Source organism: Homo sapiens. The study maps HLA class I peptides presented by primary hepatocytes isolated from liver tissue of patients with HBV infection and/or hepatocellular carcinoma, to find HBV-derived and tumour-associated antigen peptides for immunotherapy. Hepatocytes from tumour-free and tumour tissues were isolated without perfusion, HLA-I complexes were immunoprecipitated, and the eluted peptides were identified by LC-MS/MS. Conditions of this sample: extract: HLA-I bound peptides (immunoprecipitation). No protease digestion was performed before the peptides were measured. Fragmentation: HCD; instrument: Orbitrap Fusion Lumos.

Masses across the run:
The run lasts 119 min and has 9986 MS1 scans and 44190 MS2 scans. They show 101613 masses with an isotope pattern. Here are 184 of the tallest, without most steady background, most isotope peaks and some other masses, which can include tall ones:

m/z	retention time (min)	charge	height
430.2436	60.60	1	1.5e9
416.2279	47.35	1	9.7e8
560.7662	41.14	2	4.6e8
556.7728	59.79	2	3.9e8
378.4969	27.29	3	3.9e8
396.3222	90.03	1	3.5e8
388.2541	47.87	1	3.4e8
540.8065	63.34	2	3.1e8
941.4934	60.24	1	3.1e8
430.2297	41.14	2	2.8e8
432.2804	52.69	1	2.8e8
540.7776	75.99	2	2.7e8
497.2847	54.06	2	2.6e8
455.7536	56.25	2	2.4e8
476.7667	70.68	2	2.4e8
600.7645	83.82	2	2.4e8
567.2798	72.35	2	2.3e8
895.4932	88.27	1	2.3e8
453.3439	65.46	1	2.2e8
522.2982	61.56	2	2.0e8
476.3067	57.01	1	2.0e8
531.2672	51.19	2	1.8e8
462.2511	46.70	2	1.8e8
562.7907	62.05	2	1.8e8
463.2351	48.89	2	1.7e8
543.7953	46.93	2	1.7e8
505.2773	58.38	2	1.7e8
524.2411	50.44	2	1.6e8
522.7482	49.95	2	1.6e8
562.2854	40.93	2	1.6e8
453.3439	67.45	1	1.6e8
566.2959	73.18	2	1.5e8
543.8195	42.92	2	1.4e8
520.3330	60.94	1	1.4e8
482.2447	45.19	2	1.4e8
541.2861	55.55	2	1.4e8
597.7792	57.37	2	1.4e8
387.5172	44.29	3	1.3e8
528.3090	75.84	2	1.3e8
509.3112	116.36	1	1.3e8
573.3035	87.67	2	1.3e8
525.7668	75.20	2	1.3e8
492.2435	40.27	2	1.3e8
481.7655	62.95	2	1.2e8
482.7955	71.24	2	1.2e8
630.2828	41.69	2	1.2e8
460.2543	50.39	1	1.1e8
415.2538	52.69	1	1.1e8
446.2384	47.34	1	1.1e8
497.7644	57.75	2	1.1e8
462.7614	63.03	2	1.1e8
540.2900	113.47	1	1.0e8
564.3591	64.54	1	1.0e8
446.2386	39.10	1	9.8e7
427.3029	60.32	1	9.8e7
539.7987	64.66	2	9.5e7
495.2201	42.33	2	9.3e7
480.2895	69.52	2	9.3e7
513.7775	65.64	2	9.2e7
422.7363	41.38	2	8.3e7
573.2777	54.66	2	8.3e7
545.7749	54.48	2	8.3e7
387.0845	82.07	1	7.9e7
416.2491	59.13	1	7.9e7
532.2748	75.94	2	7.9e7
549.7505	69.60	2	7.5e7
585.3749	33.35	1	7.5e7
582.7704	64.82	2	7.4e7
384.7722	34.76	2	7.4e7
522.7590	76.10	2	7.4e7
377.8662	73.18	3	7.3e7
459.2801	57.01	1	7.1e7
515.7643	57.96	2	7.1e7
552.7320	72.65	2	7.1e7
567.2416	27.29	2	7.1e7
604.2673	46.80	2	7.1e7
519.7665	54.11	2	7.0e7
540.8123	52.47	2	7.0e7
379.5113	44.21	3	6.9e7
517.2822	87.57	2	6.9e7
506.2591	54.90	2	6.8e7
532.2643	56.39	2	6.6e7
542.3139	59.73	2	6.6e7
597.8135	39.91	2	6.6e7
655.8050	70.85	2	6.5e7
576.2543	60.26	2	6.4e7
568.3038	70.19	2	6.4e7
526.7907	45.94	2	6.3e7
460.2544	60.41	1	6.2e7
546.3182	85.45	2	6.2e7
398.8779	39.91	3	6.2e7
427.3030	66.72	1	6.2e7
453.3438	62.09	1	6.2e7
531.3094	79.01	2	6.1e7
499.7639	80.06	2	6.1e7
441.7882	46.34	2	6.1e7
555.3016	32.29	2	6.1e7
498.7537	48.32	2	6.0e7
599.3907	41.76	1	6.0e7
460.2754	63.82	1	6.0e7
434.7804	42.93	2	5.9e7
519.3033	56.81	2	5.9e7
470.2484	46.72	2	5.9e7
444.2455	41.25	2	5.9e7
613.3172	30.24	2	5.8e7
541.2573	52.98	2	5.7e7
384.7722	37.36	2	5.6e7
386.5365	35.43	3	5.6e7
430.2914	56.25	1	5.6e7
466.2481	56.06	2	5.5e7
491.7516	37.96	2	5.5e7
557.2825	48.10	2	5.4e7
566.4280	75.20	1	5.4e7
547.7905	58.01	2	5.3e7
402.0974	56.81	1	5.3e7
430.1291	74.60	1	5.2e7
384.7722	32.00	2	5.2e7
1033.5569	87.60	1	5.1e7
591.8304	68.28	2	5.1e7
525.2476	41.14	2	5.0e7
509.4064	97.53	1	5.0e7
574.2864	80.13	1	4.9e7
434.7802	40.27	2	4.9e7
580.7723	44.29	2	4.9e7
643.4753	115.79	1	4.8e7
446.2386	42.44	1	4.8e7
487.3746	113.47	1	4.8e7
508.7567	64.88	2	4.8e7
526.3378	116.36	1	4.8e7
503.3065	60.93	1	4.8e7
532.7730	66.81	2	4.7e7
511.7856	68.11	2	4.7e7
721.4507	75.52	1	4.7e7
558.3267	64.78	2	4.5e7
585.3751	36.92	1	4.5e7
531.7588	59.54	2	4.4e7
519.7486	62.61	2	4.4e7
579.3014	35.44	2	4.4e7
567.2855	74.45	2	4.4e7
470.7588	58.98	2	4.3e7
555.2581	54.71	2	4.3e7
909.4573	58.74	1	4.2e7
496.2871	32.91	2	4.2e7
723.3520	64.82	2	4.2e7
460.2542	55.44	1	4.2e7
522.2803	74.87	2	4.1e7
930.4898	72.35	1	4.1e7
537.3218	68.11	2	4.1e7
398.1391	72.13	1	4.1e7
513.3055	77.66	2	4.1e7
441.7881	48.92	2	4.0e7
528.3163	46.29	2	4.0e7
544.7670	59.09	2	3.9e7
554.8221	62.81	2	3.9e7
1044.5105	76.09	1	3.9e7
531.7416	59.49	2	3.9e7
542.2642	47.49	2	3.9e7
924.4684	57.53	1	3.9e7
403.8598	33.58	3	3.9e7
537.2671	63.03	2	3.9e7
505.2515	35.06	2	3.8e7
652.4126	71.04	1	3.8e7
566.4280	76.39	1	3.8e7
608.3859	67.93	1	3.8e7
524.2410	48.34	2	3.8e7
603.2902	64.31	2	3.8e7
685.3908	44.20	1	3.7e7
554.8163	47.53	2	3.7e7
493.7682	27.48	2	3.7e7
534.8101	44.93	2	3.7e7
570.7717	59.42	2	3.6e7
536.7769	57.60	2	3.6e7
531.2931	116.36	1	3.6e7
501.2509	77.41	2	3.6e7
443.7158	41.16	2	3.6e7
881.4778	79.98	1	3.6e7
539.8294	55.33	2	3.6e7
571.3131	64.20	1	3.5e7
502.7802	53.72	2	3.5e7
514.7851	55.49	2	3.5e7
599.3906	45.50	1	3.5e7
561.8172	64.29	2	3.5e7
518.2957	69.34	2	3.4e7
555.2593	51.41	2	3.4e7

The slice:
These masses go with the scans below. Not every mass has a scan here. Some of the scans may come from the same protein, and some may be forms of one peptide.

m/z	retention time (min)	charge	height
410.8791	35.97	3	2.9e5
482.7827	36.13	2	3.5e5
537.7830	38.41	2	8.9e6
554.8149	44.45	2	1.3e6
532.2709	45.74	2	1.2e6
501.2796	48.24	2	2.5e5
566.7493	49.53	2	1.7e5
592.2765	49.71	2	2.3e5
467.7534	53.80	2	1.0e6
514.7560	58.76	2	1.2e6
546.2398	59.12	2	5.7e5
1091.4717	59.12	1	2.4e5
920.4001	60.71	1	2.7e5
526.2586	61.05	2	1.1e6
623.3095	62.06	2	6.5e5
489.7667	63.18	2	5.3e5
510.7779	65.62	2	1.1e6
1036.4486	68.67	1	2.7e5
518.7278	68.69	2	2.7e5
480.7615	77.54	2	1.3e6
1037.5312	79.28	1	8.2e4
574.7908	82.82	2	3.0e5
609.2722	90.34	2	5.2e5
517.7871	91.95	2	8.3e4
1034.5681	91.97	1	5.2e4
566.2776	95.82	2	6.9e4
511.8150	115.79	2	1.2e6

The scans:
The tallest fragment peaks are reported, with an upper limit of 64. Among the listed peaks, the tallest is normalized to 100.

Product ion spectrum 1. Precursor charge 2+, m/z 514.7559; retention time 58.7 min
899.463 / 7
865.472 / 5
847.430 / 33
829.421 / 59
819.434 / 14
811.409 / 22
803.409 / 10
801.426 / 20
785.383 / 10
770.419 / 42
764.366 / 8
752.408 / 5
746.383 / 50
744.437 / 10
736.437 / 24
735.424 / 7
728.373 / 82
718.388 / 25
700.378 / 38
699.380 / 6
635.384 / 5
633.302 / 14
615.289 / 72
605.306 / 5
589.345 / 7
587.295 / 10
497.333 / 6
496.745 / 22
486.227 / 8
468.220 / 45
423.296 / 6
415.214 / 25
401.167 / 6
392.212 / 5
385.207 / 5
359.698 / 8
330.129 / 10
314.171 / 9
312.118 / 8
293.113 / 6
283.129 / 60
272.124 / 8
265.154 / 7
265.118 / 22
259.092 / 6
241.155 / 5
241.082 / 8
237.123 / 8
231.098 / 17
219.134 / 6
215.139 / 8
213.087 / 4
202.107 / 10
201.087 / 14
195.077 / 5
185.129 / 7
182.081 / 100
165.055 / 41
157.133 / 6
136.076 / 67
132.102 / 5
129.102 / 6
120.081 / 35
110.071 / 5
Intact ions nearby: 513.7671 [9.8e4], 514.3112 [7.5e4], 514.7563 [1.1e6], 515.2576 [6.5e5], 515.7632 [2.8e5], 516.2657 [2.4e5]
Annotated peaks:
y1: 182.08
b6-H2O: 728.37
b5-H2O: 615.29
imm. Y: 136.08
y2: 283.13
b7-H2O: 829.42
b6: 746.38
b4-H2O: 468.22
y6: 770.42
imm. F: 120.08
b7: 847.43
b7-H2O++: 415.21
a6: 718.39
y2-H2O: 265.12
a2: 231.10
a7: 819.43
EA internal: 201.09
b5: 633.30
b3: 330.13
b2-H2O: 241.08
LT internal: 215.14
b4: 486.23
b3-H2O: 312.12
y7: 899.46
y5: 699.38
b2: 259.09
a5: 605.31
y6-H2O: 752.41
Sequence: EEARFLTY
Assignment confidence: 99%

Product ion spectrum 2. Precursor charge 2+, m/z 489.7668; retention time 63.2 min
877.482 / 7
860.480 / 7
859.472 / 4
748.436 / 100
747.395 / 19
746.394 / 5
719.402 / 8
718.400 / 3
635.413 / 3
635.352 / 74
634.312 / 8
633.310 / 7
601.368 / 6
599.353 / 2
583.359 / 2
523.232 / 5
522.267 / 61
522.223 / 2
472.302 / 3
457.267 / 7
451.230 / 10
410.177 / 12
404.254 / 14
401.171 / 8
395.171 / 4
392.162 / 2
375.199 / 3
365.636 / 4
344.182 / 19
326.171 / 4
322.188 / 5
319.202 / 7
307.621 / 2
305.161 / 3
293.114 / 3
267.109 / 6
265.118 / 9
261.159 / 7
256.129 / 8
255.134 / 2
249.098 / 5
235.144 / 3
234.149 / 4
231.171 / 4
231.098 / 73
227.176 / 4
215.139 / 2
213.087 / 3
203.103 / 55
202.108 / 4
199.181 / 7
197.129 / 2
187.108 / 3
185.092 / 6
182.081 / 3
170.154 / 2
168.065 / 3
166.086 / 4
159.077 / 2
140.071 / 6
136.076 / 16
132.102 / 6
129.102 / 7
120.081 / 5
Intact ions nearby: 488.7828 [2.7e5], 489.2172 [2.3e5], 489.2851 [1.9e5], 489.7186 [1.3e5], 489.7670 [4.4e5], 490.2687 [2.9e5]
Annotated peaks:
y6: 748.44
y5: 635.35
b2: 231.10
y4: 522.27
a2: 203.10
b3: 344.18
y3: 451.23
LL-CO internal: 199.18
b4: 457.27
y7: 877.48
y2: 322.19
imm. F: 120.08
b3-H2O: 326.17
y7-H2O: 859.47
y1: 166.09
LL internal: 227.18
b2-H2O: 213.09
y2-NH3: 305.16
Sequence: TELLAERF
Assignment confidence: 99%

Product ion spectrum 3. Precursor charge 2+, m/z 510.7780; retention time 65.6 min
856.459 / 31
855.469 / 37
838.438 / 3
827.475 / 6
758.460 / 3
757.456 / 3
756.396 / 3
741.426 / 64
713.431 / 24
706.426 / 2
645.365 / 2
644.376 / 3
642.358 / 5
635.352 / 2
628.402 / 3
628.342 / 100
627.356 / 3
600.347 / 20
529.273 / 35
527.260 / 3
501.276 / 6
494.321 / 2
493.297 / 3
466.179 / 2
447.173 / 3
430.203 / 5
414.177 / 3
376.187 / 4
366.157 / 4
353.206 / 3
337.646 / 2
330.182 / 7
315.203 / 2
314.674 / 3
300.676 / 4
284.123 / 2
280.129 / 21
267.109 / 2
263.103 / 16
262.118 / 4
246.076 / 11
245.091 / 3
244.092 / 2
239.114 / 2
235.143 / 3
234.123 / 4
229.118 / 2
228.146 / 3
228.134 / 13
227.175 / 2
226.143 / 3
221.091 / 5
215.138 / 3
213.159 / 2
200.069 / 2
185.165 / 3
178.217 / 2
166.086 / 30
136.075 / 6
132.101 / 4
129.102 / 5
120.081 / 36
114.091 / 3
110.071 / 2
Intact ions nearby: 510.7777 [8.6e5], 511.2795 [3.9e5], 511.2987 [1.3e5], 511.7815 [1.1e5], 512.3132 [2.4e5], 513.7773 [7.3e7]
Annotated peaks:
b6: 628.34
b7: 741.43
b8: 855.47
imm. F: 120.08
b5: 529.27
y1: 166.09
a7: 713.43
y2: 280.13
a6: 600.35
y2-NH3: 263.10
LN internal: 228.13
a5: 501.28
a8: 827.48
b4: 430.20
y3-NH3: 376.19
y2-H2O: 262.12
VL-CO internal: 185.17
b2: 228.15
b6++: 314.67
b8-NH3: 838.44
VL internal: 213.16
Sequence: ARDSVVLNF
Assignment confidence: 99%

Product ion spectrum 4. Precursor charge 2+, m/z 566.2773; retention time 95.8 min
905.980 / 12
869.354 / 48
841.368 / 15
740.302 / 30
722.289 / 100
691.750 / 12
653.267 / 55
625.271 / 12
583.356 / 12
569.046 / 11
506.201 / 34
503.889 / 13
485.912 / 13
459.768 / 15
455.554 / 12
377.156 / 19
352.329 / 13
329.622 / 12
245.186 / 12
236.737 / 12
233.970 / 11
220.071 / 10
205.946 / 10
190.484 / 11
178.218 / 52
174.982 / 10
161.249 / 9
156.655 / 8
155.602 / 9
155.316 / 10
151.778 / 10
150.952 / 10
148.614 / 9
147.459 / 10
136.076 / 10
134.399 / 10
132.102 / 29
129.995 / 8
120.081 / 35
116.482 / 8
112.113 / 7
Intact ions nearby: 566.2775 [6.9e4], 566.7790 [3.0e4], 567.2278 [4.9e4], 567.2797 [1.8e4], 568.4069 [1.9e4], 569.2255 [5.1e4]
Annotated peaks:
b6-H2O: 722.29
b5: 653.27
b7-H2O: 869.35
imm. F: 120.08
b4: 506.20
b6: 740.30
y1: 132.10
b3: 377.16
y2: 245.19
a5: 625.27
Sequence: [Gln->pyro-Glu]-QHQEFSFLL
Assignment confidence: 99%

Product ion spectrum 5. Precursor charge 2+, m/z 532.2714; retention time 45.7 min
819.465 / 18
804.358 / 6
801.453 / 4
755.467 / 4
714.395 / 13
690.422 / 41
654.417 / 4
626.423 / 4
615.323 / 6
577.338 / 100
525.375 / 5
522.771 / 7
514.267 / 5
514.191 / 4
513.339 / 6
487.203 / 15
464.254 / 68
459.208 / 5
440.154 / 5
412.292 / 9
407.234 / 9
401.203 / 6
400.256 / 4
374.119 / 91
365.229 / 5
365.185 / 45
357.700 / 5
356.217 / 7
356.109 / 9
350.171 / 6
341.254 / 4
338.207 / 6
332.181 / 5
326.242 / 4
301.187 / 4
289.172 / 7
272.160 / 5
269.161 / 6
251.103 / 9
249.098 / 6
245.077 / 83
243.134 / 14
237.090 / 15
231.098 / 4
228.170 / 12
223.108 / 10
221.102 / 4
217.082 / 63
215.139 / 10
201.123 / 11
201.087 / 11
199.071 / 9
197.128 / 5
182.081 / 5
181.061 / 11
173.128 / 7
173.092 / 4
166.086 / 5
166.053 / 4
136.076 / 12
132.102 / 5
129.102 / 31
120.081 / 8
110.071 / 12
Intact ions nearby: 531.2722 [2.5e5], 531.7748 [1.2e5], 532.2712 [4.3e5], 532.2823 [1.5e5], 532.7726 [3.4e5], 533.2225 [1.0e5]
Annotated peaks:
y5: 577.34
b3: 374.12
b2: 245.08
y4: 464.25
a2: 217.08
y3: 365.19
y6: 690.42
y7: 819.47
b4: 487.20
y2: 237.09
EI internal: 243.13
VK internal: 228.17
EI-CO internal: 215.14
b3-H2O: 356.11
IVKA internal: 412.29
EII internal: 356.22
y5++: 289.17
EII-H2O internal: 338.21
y5-CH4SO: 513.34
a4: 459.21
y3-CH4SO: 301.19
y6-CH4SO: 626.42
y1: 166.05
y7-H2O: 801.45
y4-CH4SO: 400.26
y2-CH4SO: 173.09
IIV internal: 326.24
IVK internal: 341.25
y7-CH4SO: 755.47
Sequence: DEEIIVKAM[Oxidation]
Assignment confidence: 99%

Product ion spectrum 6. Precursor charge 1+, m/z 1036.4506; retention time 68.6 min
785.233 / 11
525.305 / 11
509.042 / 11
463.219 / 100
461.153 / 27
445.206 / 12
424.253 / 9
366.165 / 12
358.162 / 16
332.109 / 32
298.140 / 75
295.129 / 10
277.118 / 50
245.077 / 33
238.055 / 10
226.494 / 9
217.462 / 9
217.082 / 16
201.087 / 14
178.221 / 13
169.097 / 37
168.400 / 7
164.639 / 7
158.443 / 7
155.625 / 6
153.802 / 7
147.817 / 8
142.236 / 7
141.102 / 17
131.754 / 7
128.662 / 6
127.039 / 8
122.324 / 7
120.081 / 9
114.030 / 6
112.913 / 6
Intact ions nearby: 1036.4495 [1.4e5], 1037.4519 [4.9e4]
Annotated peaks:
y4: 463.22
PAE internal: 298.14
y2-H2O: 277.12
b3: 332.11
b4: 461.15
DEL internal: 358.16
b2: 217.08
y4-H2O: 445.21
y3: 366.17
y2: 295.13
imm. F: 120.08
Sequence: SEDELPAEF
Assignment confidence: 95%

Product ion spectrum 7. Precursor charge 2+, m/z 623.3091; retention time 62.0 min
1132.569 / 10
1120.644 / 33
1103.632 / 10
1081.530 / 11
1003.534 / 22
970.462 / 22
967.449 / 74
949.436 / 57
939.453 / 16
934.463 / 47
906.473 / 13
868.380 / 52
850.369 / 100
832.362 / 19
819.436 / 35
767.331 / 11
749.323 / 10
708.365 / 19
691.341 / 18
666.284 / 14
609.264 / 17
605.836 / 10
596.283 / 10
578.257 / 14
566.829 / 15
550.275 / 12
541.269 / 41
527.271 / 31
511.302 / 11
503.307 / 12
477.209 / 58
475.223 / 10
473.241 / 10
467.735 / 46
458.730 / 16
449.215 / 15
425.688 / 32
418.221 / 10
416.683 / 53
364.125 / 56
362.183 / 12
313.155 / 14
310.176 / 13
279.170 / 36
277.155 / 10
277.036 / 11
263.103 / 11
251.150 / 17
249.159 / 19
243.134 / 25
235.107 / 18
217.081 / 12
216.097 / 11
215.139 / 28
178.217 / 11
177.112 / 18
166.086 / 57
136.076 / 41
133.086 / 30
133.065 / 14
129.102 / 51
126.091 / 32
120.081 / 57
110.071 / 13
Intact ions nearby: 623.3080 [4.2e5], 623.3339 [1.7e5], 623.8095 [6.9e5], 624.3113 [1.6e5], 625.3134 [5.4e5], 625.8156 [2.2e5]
Annotated peaks:
b8-H2O: 850.37
b9: 967.45
imm. F: 120.08
b9-H2O: 949.44
y1: 166.09
b8: 868.38
y2: 279.17
b8-H2O++: 425.69
b2: 251.15
b5: 609.26
a9: 939.45
b6: 666.28
imm. H: 110.07
b7: 767.33
b9-H2O++: 475.22
b7-H2O: 749.32
Sequence: IHDDQGTTVIF
Assignment confidence: 99%

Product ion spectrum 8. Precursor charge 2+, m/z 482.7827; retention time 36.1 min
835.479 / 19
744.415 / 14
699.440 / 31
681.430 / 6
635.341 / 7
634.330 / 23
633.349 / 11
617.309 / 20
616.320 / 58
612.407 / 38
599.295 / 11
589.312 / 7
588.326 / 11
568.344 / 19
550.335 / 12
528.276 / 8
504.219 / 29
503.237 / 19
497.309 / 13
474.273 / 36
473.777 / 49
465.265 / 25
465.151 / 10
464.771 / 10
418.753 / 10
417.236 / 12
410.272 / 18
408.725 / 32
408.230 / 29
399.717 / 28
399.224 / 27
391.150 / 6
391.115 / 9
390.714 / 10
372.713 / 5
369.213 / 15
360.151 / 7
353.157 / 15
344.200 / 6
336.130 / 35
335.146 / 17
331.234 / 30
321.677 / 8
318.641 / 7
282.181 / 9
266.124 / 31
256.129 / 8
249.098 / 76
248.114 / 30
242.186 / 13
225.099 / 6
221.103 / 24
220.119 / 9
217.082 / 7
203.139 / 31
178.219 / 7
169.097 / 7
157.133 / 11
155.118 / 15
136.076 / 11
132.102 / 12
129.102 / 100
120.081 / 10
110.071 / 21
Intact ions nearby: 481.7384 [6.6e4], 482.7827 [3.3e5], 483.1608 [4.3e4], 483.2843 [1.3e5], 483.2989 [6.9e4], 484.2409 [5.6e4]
Annotated peaks:
b2-NH3: 249.10
b6-H2O: 616.32
precursor-H2O++: 473.78
y6: 612.41
precursor-NH3++: 474.27
b3-NH3: 336.13
b8-NH3++: 408.73
b2: 266.12
y7: 699.44
y2: 203.14
b2-H2O: 248.11
y3: 331.23
b5-NH3: 504.22
b8-H2O++: 408.23
b6: 634.33
imm. H: 110.07
b6-NH3: 617.31
b5-H2O: 503.24
b3-H2O: 335.15
b3: 353.16
SPAL internal: 369.21
b7-H2O: 744.42
LK internal: 242.19
y1: 132.10
b8++: 417.24
y8++: 418.75
PAL internal: 282.18
SPA internal: 256.13
PA internal: 169.10
y7-H2O: 681.43
HS internal: 225.10
b7-H2O++: 372.71
Sequence: QHSPALKAI
Assignment confidence: 99%

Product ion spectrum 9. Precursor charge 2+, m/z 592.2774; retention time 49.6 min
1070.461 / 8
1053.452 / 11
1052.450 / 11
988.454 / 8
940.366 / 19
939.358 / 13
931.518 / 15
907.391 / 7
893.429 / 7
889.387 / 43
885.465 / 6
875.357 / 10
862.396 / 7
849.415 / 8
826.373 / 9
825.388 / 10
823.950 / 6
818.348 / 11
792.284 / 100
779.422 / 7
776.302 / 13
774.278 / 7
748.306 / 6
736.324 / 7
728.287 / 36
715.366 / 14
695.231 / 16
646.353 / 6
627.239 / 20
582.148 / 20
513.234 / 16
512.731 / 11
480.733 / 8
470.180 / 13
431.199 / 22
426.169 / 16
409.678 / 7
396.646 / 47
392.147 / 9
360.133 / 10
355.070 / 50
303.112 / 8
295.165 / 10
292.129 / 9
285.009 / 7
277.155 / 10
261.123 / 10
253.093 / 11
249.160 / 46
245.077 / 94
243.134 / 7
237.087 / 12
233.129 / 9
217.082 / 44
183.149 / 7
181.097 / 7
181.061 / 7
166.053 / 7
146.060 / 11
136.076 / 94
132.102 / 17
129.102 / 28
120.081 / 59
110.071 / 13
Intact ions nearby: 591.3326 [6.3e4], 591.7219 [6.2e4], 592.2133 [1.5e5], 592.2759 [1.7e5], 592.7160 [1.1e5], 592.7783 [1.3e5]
Annotated peaks:
imm. Y: 136.08
a2: 249.16
b7: 889.39
y1: 132.10
y4: 513.23
imm. H: 110.07
b8 13C: 1053.45
b8: 1052.45
b6: 818.35
y2: 295.17
b7-CH4SO: 825.39
b2: 277.16
y8: 1070.46
b8-CH4SO: 988.45
y7: 907.39
b6++: 409.68
Sequence: LYQEHM[Oxidation]AYI
Assignment confidence: 99%

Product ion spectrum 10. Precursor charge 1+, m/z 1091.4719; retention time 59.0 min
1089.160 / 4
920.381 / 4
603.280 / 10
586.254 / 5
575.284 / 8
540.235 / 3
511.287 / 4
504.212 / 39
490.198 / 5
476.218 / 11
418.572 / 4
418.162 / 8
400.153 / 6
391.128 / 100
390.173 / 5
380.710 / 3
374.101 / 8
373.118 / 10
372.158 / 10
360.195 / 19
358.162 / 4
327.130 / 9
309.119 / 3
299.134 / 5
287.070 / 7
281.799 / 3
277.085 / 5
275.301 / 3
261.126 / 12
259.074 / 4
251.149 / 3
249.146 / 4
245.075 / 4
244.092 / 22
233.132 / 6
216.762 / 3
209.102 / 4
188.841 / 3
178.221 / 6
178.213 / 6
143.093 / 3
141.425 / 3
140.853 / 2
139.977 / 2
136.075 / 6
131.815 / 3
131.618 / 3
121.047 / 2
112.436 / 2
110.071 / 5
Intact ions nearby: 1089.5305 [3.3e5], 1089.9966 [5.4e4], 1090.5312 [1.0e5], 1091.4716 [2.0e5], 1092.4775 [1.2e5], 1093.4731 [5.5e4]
Annotated peaks:
b3: 391.13
b4: 504.21
b2: 244.09
M[Oxidation]LV internal: 360.20
M[Oxidation]L internal: 261.13
a4: 476.22
EM[Oxidation]L-H2O internal: 372.16
b5: 603.28
b3-CH4SO: 327.13
a5: 575.28
M[Oxidation]L-CO internal: 233.13
imm. Y: 136.08
EM[Oxidation] internal: 277.09
EM[Oxidation]L internal: 390.17
b5-NH3: 586.25
EM[Oxidation]-H2O internal: 259.07
Sequence: NEM[Oxidation]LVYSGY
Assignment confidence: 99%

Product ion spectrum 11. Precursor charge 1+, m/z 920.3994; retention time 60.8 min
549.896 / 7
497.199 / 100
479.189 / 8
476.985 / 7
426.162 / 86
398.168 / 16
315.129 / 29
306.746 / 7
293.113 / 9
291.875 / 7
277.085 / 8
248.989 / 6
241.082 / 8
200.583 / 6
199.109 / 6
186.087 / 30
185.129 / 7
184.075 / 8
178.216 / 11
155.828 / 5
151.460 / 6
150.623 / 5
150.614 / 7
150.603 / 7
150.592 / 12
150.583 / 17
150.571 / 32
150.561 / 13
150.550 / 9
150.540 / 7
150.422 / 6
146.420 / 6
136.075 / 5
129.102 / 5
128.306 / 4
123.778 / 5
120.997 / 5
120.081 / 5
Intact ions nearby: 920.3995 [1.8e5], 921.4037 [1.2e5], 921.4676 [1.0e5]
Annotated peaks:
b5: 497.20
b4: 426.16
EGQ internal: 315.13
a4: 398.17
y2-H2O: 293.11
b5-H2O: 479.19
b2: 241.08
imm. Y: 136.08
Sequence: [Gln->pyro-Glu]-QEGQALEY
Assignment confidence: 80%

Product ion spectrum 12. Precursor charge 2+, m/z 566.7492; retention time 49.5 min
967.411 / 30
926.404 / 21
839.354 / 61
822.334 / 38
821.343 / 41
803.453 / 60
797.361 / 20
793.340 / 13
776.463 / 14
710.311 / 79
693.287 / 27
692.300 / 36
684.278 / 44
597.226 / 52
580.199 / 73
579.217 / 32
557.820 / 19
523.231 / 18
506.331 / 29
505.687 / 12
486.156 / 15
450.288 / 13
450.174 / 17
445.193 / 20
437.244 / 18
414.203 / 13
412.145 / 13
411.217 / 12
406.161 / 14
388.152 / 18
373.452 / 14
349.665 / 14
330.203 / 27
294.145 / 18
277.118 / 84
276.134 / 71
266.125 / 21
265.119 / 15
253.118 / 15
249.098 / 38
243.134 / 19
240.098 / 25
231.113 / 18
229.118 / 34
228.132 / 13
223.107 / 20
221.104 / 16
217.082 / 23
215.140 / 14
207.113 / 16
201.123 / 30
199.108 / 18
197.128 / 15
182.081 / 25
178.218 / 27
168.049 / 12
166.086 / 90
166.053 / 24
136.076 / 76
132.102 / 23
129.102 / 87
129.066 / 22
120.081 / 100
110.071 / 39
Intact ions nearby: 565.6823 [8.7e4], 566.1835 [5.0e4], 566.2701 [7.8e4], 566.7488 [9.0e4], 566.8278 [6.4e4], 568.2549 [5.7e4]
Annotated peaks:
imm. F: 120.08
y1: 166.09
y2-NH3: 277.12
b6: 710.31
b5-NH3: 580.20
y2-H2O: 276.13
b7: 839.35
b5: 597.23
b7-H2O: 821.34
imm. H: 110.07
b7-NH3: 822.33
b2-NH3: 249.10
b6-H2O: 692.30
b5-H2O: 579.22
b8: 967.41
b6-NH3: 693.29
b2: 266.13
SDEL internal: 445.19
EL internal: 243.13
y2: 294.15
b4-H2O: 450.17
EL-CO internal: 215.14
y3-NH3: 406.16
Sequence: QHSDELEQF
Assignment confidence: 99%

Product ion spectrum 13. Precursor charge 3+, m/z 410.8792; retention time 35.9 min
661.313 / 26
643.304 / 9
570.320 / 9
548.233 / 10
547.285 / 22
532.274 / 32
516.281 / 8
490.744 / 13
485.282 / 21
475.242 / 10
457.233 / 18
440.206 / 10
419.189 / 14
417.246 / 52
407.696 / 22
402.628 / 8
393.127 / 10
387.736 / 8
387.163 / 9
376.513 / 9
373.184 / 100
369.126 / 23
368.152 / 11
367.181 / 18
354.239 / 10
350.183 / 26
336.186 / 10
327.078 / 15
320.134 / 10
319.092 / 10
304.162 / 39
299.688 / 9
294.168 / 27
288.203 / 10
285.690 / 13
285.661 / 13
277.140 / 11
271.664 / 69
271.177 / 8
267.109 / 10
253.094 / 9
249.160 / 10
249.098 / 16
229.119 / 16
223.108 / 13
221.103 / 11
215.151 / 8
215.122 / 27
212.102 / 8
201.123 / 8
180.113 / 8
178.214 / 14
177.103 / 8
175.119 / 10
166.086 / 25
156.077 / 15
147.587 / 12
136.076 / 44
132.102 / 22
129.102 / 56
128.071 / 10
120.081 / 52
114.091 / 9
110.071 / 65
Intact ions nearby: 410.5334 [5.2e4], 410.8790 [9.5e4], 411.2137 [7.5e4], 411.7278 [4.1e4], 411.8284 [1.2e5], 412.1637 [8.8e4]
Annotated peaks:
imm. H: 110.07
y3: 417.25
imm. Y: 136.08
y4: 532.27
b2: 294.17
b5++: 350.18
y5: 661.31
y1: 132.10
y8++: 547.29
b6++: 407.70
b3: 457.23
b3++: 229.12
b4++: 285.66
b2++: 147.59
b2-NH3: 277.14
b3-NH3: 440.21
y2: 288.20
y5-H2O: 643.30
b4: 570.32
y1-H2O: 114.09
y2-NH3: 271.18
Sequence: HRYIEDERL
Assignment confidence: 99%

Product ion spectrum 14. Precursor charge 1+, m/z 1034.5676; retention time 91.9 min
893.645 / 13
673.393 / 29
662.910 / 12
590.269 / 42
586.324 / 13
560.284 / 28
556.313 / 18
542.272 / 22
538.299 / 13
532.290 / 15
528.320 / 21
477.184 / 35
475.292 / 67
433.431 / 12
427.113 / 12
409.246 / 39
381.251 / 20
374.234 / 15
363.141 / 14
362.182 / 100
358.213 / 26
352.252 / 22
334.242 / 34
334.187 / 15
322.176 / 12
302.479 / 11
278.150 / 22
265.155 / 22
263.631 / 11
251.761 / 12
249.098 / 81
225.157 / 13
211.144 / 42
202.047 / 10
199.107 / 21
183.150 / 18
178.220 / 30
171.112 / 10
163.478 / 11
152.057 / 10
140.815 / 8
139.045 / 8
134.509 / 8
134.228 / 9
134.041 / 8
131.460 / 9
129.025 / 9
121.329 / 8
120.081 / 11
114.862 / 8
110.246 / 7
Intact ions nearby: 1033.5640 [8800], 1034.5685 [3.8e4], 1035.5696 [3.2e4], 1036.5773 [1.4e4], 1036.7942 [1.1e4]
Annotated peaks:
b3: 362.18
b2: 249.10
y4: 475.29
IPTP internal: 409.25
y6: 673.39
b5: 560.28
PLF internal: 358.21
b5-H2O: 542.27
y2: 265.16
PTPLF internal: 556.31
a3: 334.19
a5: 532.29
imm. F: 120.08
Sequence: [Gln->pyro-Glu]-QHIPTPLFV
Assignment confidence: 99%

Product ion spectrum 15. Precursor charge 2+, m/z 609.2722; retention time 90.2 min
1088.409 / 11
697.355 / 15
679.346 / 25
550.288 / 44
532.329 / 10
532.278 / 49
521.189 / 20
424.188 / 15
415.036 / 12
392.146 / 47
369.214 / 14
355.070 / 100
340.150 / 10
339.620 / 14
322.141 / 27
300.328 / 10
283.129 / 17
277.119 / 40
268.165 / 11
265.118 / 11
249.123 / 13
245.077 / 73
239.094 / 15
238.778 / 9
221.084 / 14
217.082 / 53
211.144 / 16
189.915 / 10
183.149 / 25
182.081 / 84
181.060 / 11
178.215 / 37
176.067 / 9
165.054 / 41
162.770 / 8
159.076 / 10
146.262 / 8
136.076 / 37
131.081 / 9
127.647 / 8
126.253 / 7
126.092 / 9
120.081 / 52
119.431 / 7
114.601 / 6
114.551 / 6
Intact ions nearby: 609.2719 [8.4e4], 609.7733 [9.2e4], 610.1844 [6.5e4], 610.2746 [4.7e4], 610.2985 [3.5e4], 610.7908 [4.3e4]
Annotated peaks:
y1: 182.08
b2: 245.08
a2: 217.08
imm. F: 120.08
y5-H2O: 532.28
b3: 392.15
y5: 550.29
EF internal: 277.12
imm. Y: 136.08
y3-H2O: 322.14
PI-CO internal: 183.15
y6-H2O: 679.35
b4: 521.19
y2: 283.13
PI internal: 211.14
y6: 697.36
FEF internal: 424.19
PIGT internal: 369.21
EF-CO internal: 249.12
y2-H2O: 265.12
PIG internal: 268.17
y3: 340.15
GT internal: 159.08
GT-CO internal: 131.08
Sequence: DEFEFPIGTY
Assignment confidence: 99%

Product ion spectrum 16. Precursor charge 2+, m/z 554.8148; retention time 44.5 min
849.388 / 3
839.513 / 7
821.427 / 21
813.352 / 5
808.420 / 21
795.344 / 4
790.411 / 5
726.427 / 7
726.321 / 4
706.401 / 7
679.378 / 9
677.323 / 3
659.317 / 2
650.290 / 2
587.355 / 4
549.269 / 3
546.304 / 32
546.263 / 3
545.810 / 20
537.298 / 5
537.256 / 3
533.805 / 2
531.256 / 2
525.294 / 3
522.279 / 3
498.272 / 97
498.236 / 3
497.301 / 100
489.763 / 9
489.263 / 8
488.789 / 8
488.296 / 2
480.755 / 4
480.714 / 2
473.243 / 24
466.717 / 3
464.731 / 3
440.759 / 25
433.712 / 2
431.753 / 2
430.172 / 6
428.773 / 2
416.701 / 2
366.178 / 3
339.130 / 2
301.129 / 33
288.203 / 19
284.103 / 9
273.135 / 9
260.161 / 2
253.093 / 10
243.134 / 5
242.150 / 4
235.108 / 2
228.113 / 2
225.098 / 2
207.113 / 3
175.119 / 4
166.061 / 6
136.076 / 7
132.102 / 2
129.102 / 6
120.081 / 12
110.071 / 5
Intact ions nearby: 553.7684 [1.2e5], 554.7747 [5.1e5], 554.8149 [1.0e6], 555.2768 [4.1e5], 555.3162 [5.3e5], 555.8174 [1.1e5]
Annotated peaks:
y8++: 497.30
precursor-NH3++: 546.30
b7: 821.43
precursor-H2O++: 545.81
y2: 288.20
b2: 253.09
b8++ 13C: 489.76
b8++: 489.26
y8-NH3++: 488.79
b6: 706.40
y6-NH3: 726.43
y7-NH3: 839.51
imm. H: 110.07
y5: 587.36
b8-NH3++: 480.76
b3: 366.18
b4: 522.28
a2: 225.10
y7++: 428.77
y1: 132.10
y8-H2O++: 488.30
Sequence: DHIRALDRL
Assignment confidence: 99%
Likely interfering peptide: YHEGKSFQL (2+), giving y2 260.16, b2 301.13, b3 430.17, y6 679.38, y7 808.42, b7 849.39

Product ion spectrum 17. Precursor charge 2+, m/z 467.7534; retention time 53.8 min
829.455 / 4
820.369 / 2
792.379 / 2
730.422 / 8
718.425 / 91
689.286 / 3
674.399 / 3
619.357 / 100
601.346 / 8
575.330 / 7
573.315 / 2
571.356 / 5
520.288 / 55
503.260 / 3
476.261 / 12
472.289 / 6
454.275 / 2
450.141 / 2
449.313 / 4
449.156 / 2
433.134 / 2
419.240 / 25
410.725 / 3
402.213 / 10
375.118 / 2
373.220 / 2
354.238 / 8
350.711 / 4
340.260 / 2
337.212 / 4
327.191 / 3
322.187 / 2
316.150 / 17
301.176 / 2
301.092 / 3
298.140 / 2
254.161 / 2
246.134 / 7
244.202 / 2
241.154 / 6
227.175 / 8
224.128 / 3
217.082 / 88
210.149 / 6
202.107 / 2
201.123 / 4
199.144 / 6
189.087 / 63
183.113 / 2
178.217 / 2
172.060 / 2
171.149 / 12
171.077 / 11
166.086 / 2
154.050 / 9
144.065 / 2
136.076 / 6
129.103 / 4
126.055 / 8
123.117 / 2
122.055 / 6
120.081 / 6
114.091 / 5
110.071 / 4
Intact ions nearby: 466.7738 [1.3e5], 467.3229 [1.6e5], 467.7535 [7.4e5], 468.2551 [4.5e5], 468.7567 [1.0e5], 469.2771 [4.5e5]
Annotated peaks:
y5: 619.36
y6: 718.43
b2: 217.08
a2: 189.09
y4: 520.29
y3: 419.24
b3: 316.15
VV-CO internal: 171.15
y3-NH3: 402.21
y5-H2O: 601.35
VV internal: 199.14
imm. F: 120.08
VT internal: 201.12
y6-H2O++: 350.71
y7-H2O: 829.46
y4-NH3: 503.26
VTPR internal: 454.28
b3-H2O: 298.14
VT-H2O internal: 183.11
PR internal: 254.16
y1: 166.09
y5-H2O++: 301.18
y2: 322.19
Sequence: SEVVTPRF
Assignment confidence: 99%

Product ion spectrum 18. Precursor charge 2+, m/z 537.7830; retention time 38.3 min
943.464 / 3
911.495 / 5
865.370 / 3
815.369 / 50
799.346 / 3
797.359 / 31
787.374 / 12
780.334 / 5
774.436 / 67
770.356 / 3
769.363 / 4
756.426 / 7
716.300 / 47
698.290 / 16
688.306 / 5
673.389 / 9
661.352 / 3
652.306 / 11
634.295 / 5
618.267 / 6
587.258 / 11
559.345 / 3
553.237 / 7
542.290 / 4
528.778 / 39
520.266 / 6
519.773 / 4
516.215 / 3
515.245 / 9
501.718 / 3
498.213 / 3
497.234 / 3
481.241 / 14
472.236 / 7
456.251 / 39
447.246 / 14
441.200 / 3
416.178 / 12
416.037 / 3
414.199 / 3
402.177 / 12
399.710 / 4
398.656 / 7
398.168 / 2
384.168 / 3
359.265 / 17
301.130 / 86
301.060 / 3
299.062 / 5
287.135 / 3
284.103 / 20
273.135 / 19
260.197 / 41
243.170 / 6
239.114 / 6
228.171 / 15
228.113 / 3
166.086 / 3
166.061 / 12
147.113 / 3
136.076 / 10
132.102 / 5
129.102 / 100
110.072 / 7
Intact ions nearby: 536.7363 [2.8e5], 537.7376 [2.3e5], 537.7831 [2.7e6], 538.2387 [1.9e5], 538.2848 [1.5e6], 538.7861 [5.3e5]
Annotated peaks:
b2: 301.13
y7: 774.44
b7: 815.37
b6: 716.30
y2: 260.20
precursor-H2O++: 528.78
y8++: 456.25
b7-H2O: 797.36
a2: 273.14
y3: 359.27
b6-H2O: 698.29
VK internal: 228.17
y8-H2O++: 447.25
a7: 787.37
TNAE internal: 416.18
b3: 402.18
b5: 587.26
imm. Y: 136.08
y6: 673.39
y7-H2O: 756.43
imm. H: 110.07
b8++: 472.24
HT internal: 239.11
y2-NH3: 243.17
a6: 688.31
y8: 911.50
y1: 132.10
NAEV internal: 414.20
y5: 559.35
b4-H2O: 498.21
TNA internal: 287.14
b8: 943.46
b3-H2O: 384.17
Sequence: YHTNAEVKL
Assignment confidence: 99%

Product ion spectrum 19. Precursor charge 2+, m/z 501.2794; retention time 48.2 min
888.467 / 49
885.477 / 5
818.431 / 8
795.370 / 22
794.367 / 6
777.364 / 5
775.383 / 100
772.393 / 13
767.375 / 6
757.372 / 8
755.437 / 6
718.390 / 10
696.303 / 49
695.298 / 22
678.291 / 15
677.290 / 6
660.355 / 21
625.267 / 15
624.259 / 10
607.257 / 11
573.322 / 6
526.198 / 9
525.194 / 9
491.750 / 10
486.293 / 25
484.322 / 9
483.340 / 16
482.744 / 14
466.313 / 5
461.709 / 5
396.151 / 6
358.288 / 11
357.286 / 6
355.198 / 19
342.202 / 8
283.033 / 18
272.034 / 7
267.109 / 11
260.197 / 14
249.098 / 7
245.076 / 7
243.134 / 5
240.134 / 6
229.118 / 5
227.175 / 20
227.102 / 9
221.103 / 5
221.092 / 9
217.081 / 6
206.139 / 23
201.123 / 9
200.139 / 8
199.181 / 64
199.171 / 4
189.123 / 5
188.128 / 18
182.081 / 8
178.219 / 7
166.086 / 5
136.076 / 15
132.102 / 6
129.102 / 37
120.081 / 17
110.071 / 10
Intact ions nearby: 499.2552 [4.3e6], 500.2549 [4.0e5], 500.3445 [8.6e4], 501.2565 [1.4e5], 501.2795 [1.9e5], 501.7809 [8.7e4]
Annotated peaks:
y7: 775.38
a2: 199.18
y8: 888.47
y4: 486.29
y6: 660.36
b2: 227.18
PEK internal: 355.20
y2: 260.20
y7-H2O: 757.37
b3: 342.20
y5: 573.32
y1: 132.10
Sequence: ILDSSPEKL
Assignment confidence: 99%

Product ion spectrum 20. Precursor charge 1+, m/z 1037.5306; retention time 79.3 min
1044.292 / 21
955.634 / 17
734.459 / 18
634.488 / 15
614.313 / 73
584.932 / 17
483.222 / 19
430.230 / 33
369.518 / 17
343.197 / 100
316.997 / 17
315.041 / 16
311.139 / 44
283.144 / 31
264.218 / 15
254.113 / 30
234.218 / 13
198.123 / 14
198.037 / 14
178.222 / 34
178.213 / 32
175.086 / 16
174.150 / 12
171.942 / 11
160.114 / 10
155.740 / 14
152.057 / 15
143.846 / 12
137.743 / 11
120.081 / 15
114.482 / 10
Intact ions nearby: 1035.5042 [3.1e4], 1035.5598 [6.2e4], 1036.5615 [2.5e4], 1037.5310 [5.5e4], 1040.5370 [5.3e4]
Annotated peaks:
y3: 343.20
y6: 614.31
b2: 311.14
y4: 430.23
a2: 283.14
PSSPN internal: 483.22
imm. F: 120.08
Sequence: FYLPSSPNL
Assignment confidence: 98%

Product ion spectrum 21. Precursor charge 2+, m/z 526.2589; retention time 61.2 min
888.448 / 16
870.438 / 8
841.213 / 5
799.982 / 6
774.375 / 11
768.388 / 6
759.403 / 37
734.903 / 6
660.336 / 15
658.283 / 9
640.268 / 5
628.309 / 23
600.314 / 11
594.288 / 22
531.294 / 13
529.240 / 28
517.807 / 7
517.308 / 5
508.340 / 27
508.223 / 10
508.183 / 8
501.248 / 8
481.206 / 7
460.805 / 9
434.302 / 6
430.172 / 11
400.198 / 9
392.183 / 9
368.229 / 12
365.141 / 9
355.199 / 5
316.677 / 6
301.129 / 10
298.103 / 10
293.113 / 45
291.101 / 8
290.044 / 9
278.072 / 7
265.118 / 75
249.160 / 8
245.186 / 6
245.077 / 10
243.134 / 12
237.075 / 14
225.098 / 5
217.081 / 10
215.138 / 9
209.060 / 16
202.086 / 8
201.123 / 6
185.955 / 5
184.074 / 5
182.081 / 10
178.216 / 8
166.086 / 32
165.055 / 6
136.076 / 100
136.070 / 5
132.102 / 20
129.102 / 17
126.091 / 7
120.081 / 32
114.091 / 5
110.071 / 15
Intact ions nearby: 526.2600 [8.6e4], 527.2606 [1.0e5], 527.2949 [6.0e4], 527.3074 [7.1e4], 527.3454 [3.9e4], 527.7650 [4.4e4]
Annotated peaks:
imm. Y: 136.08
a2: 265.12
b2: 293.11
y6: 759.40
VEYH internal: 529.24
y1: 132.10
y7: 888.45
imm. H: 110.07
y5: 660.34
y4: 531.29
y3: 368.23
EYH internal: 430.17
YH internal: 301.13
b3: 392.18
YHV internal: 400.20
y7-H2O: 870.44
y1-H2O: 114.09
Sequence: YEVEYHVL
Assignment confidence: 99%

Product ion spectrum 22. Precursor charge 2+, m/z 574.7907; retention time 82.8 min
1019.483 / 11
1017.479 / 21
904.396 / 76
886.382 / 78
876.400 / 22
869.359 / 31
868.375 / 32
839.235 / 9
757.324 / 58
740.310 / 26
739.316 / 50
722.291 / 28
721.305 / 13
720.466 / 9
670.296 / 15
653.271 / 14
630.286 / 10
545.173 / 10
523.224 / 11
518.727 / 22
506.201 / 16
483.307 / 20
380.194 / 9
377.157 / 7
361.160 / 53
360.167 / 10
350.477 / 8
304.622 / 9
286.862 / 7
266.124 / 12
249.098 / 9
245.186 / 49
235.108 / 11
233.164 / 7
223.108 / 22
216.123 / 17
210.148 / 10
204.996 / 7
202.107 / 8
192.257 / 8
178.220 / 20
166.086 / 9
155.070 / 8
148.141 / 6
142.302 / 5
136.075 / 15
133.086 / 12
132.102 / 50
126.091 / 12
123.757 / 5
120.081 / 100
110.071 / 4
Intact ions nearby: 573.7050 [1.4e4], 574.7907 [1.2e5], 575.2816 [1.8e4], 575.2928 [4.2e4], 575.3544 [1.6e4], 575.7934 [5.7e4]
Against scan 4, the neutral mass is about 17.03 Da heavier. The peaks in common include that scan's y1 and y2. Moved by the same mass: scan 4's b4 to 523.22, b5 to 670.30, b6 to 757.32.
Annotated peaks:
imm. F: 120.08
b7-H2O: 886.38
b7: 904.40
b6: 757.32
y1: 132.10
b6-H2O: 739.32
y2: 245.19
a7: 876.40
b8: 1017.48
b4-NH3: 506.20
b5: 670.30
b5-NH3: 653.27
b2: 266.12
FS internal: 235.11
b4: 523.22
b2-NH3: 249.10
b3-NH3: 377.16
imm. H: 110.07
Sequence: QHQEFSFLL
Assignment confidence: 99%

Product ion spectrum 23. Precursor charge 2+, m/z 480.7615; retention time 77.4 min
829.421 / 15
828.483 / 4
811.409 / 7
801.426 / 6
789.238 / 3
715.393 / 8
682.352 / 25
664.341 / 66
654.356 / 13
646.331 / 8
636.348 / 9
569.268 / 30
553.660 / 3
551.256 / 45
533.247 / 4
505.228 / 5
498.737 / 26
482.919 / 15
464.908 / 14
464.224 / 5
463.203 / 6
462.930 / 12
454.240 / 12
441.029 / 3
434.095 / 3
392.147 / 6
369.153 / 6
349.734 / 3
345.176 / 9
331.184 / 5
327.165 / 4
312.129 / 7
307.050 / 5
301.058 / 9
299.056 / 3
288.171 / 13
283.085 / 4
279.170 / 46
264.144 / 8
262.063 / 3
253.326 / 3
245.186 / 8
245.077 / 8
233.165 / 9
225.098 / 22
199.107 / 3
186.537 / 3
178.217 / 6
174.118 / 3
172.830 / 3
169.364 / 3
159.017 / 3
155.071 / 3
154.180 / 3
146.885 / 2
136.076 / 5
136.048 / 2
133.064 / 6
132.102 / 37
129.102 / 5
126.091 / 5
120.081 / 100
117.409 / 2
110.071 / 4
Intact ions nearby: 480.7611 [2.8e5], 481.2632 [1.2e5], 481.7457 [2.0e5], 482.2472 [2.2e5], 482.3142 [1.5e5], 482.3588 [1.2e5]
Annotated peaks:
imm. F: 120.08
b7-H2O: 664.34
y2: 279.17
b6-H2O: 551.26
y1: 132.10
b6: 569.27
b7: 682.35
b2: 225.10
b8: 829.42
a7: 654.36
SGLS internal: 345.18
b8-H2O: 811.41
b3: 312.13
a8: 801.43
b4: 369.15
b5-H2O: 464.22
imm. H: 110.07
Sequence: SHSGLSIFI
Assignment confidence: 99%

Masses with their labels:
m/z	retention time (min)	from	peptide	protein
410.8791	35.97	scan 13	HRYIEDERL	MON2
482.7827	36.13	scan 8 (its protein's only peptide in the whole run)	QHSPALKAI	ANKRD39 (rests on one peptide)
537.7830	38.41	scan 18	YHTNAEVKL	SH2D3C
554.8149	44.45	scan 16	DHIRALDRL	PPP2CB (or a close relative)
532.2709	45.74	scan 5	DEEIIVKAM[Oxidation]	CCZ1
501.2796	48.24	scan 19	ILDSSPEKL	SH2D3C
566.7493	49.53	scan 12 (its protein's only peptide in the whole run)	QHSDELEQF	ARHGEF6 (rests on one peptide)
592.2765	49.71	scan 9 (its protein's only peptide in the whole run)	LYQEHM[Oxidation]AYI	WNT5B (rests on one peptide)
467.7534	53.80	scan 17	SEVVTPRF	CFB
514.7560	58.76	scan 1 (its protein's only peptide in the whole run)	EEARFLTY	BIRC2 (rests on one peptide)
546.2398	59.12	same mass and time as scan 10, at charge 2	NEM[Oxidation]LVYSGY	PIK3C2A
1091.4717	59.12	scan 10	NEM[Oxidation]LVYSGY	PIK3C2A
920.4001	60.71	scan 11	[Gln->pyro-Glu]-QEGQALEY (uncertain)	CFB, if the peptide is right
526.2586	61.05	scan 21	YEVEYHVL	TBC1D1 (or a close relative)
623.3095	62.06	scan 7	IHDDQGTTVIF	RMDN2
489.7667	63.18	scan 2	TELLAERF	SMG5
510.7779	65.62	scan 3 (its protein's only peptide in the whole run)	ARDSVVLNF	CPT2 (rests on one peptide)
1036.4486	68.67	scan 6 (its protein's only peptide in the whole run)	SEDELPAEF	CFAP20 (rests on one peptide)
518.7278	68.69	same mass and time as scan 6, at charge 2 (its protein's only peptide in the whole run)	SEDELPAEF	CFAP20 (rests on one peptide)
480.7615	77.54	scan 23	SHSGLSIFI	HUWE1
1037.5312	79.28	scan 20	FYLPSSPNL	SMG5
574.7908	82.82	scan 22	QHQEFSFLL	MON2
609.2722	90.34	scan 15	DEFEFPIGTY	CR1
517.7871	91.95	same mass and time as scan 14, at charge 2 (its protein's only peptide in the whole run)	[Gln->pyro-Glu]-QHIPTPLFV	MED24 (rests on one peptide)
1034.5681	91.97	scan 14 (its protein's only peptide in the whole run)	[Gln->pyro-Glu]-QHIPTPLFV	MED24 (rests on one peptide)
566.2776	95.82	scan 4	[Gln->pyro-Glu]-QHQEFSFLL	MON2
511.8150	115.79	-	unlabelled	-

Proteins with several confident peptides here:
- Scans 2 and 20: 2 peptides of Nonsense-mediated mRNA decay factor SMG5 (SMG5, Q9UPR3). These scans cover residues 193-200 and 325-333 of its 1016 residues.
- Scans 4, 13 and 22: 2 peptides of Protein MON2 homolog (MON2, Q7Z3U7). These scans cover residues 263-271 and 1620-1628 of its 1717 residues.
- Scans 18 and 19: 2 peptides of SH2 domain-containing protein 3C (SH2D3C, Q8N5H7). These scans cover residues 192-200 and 793-801 of its 860 residues.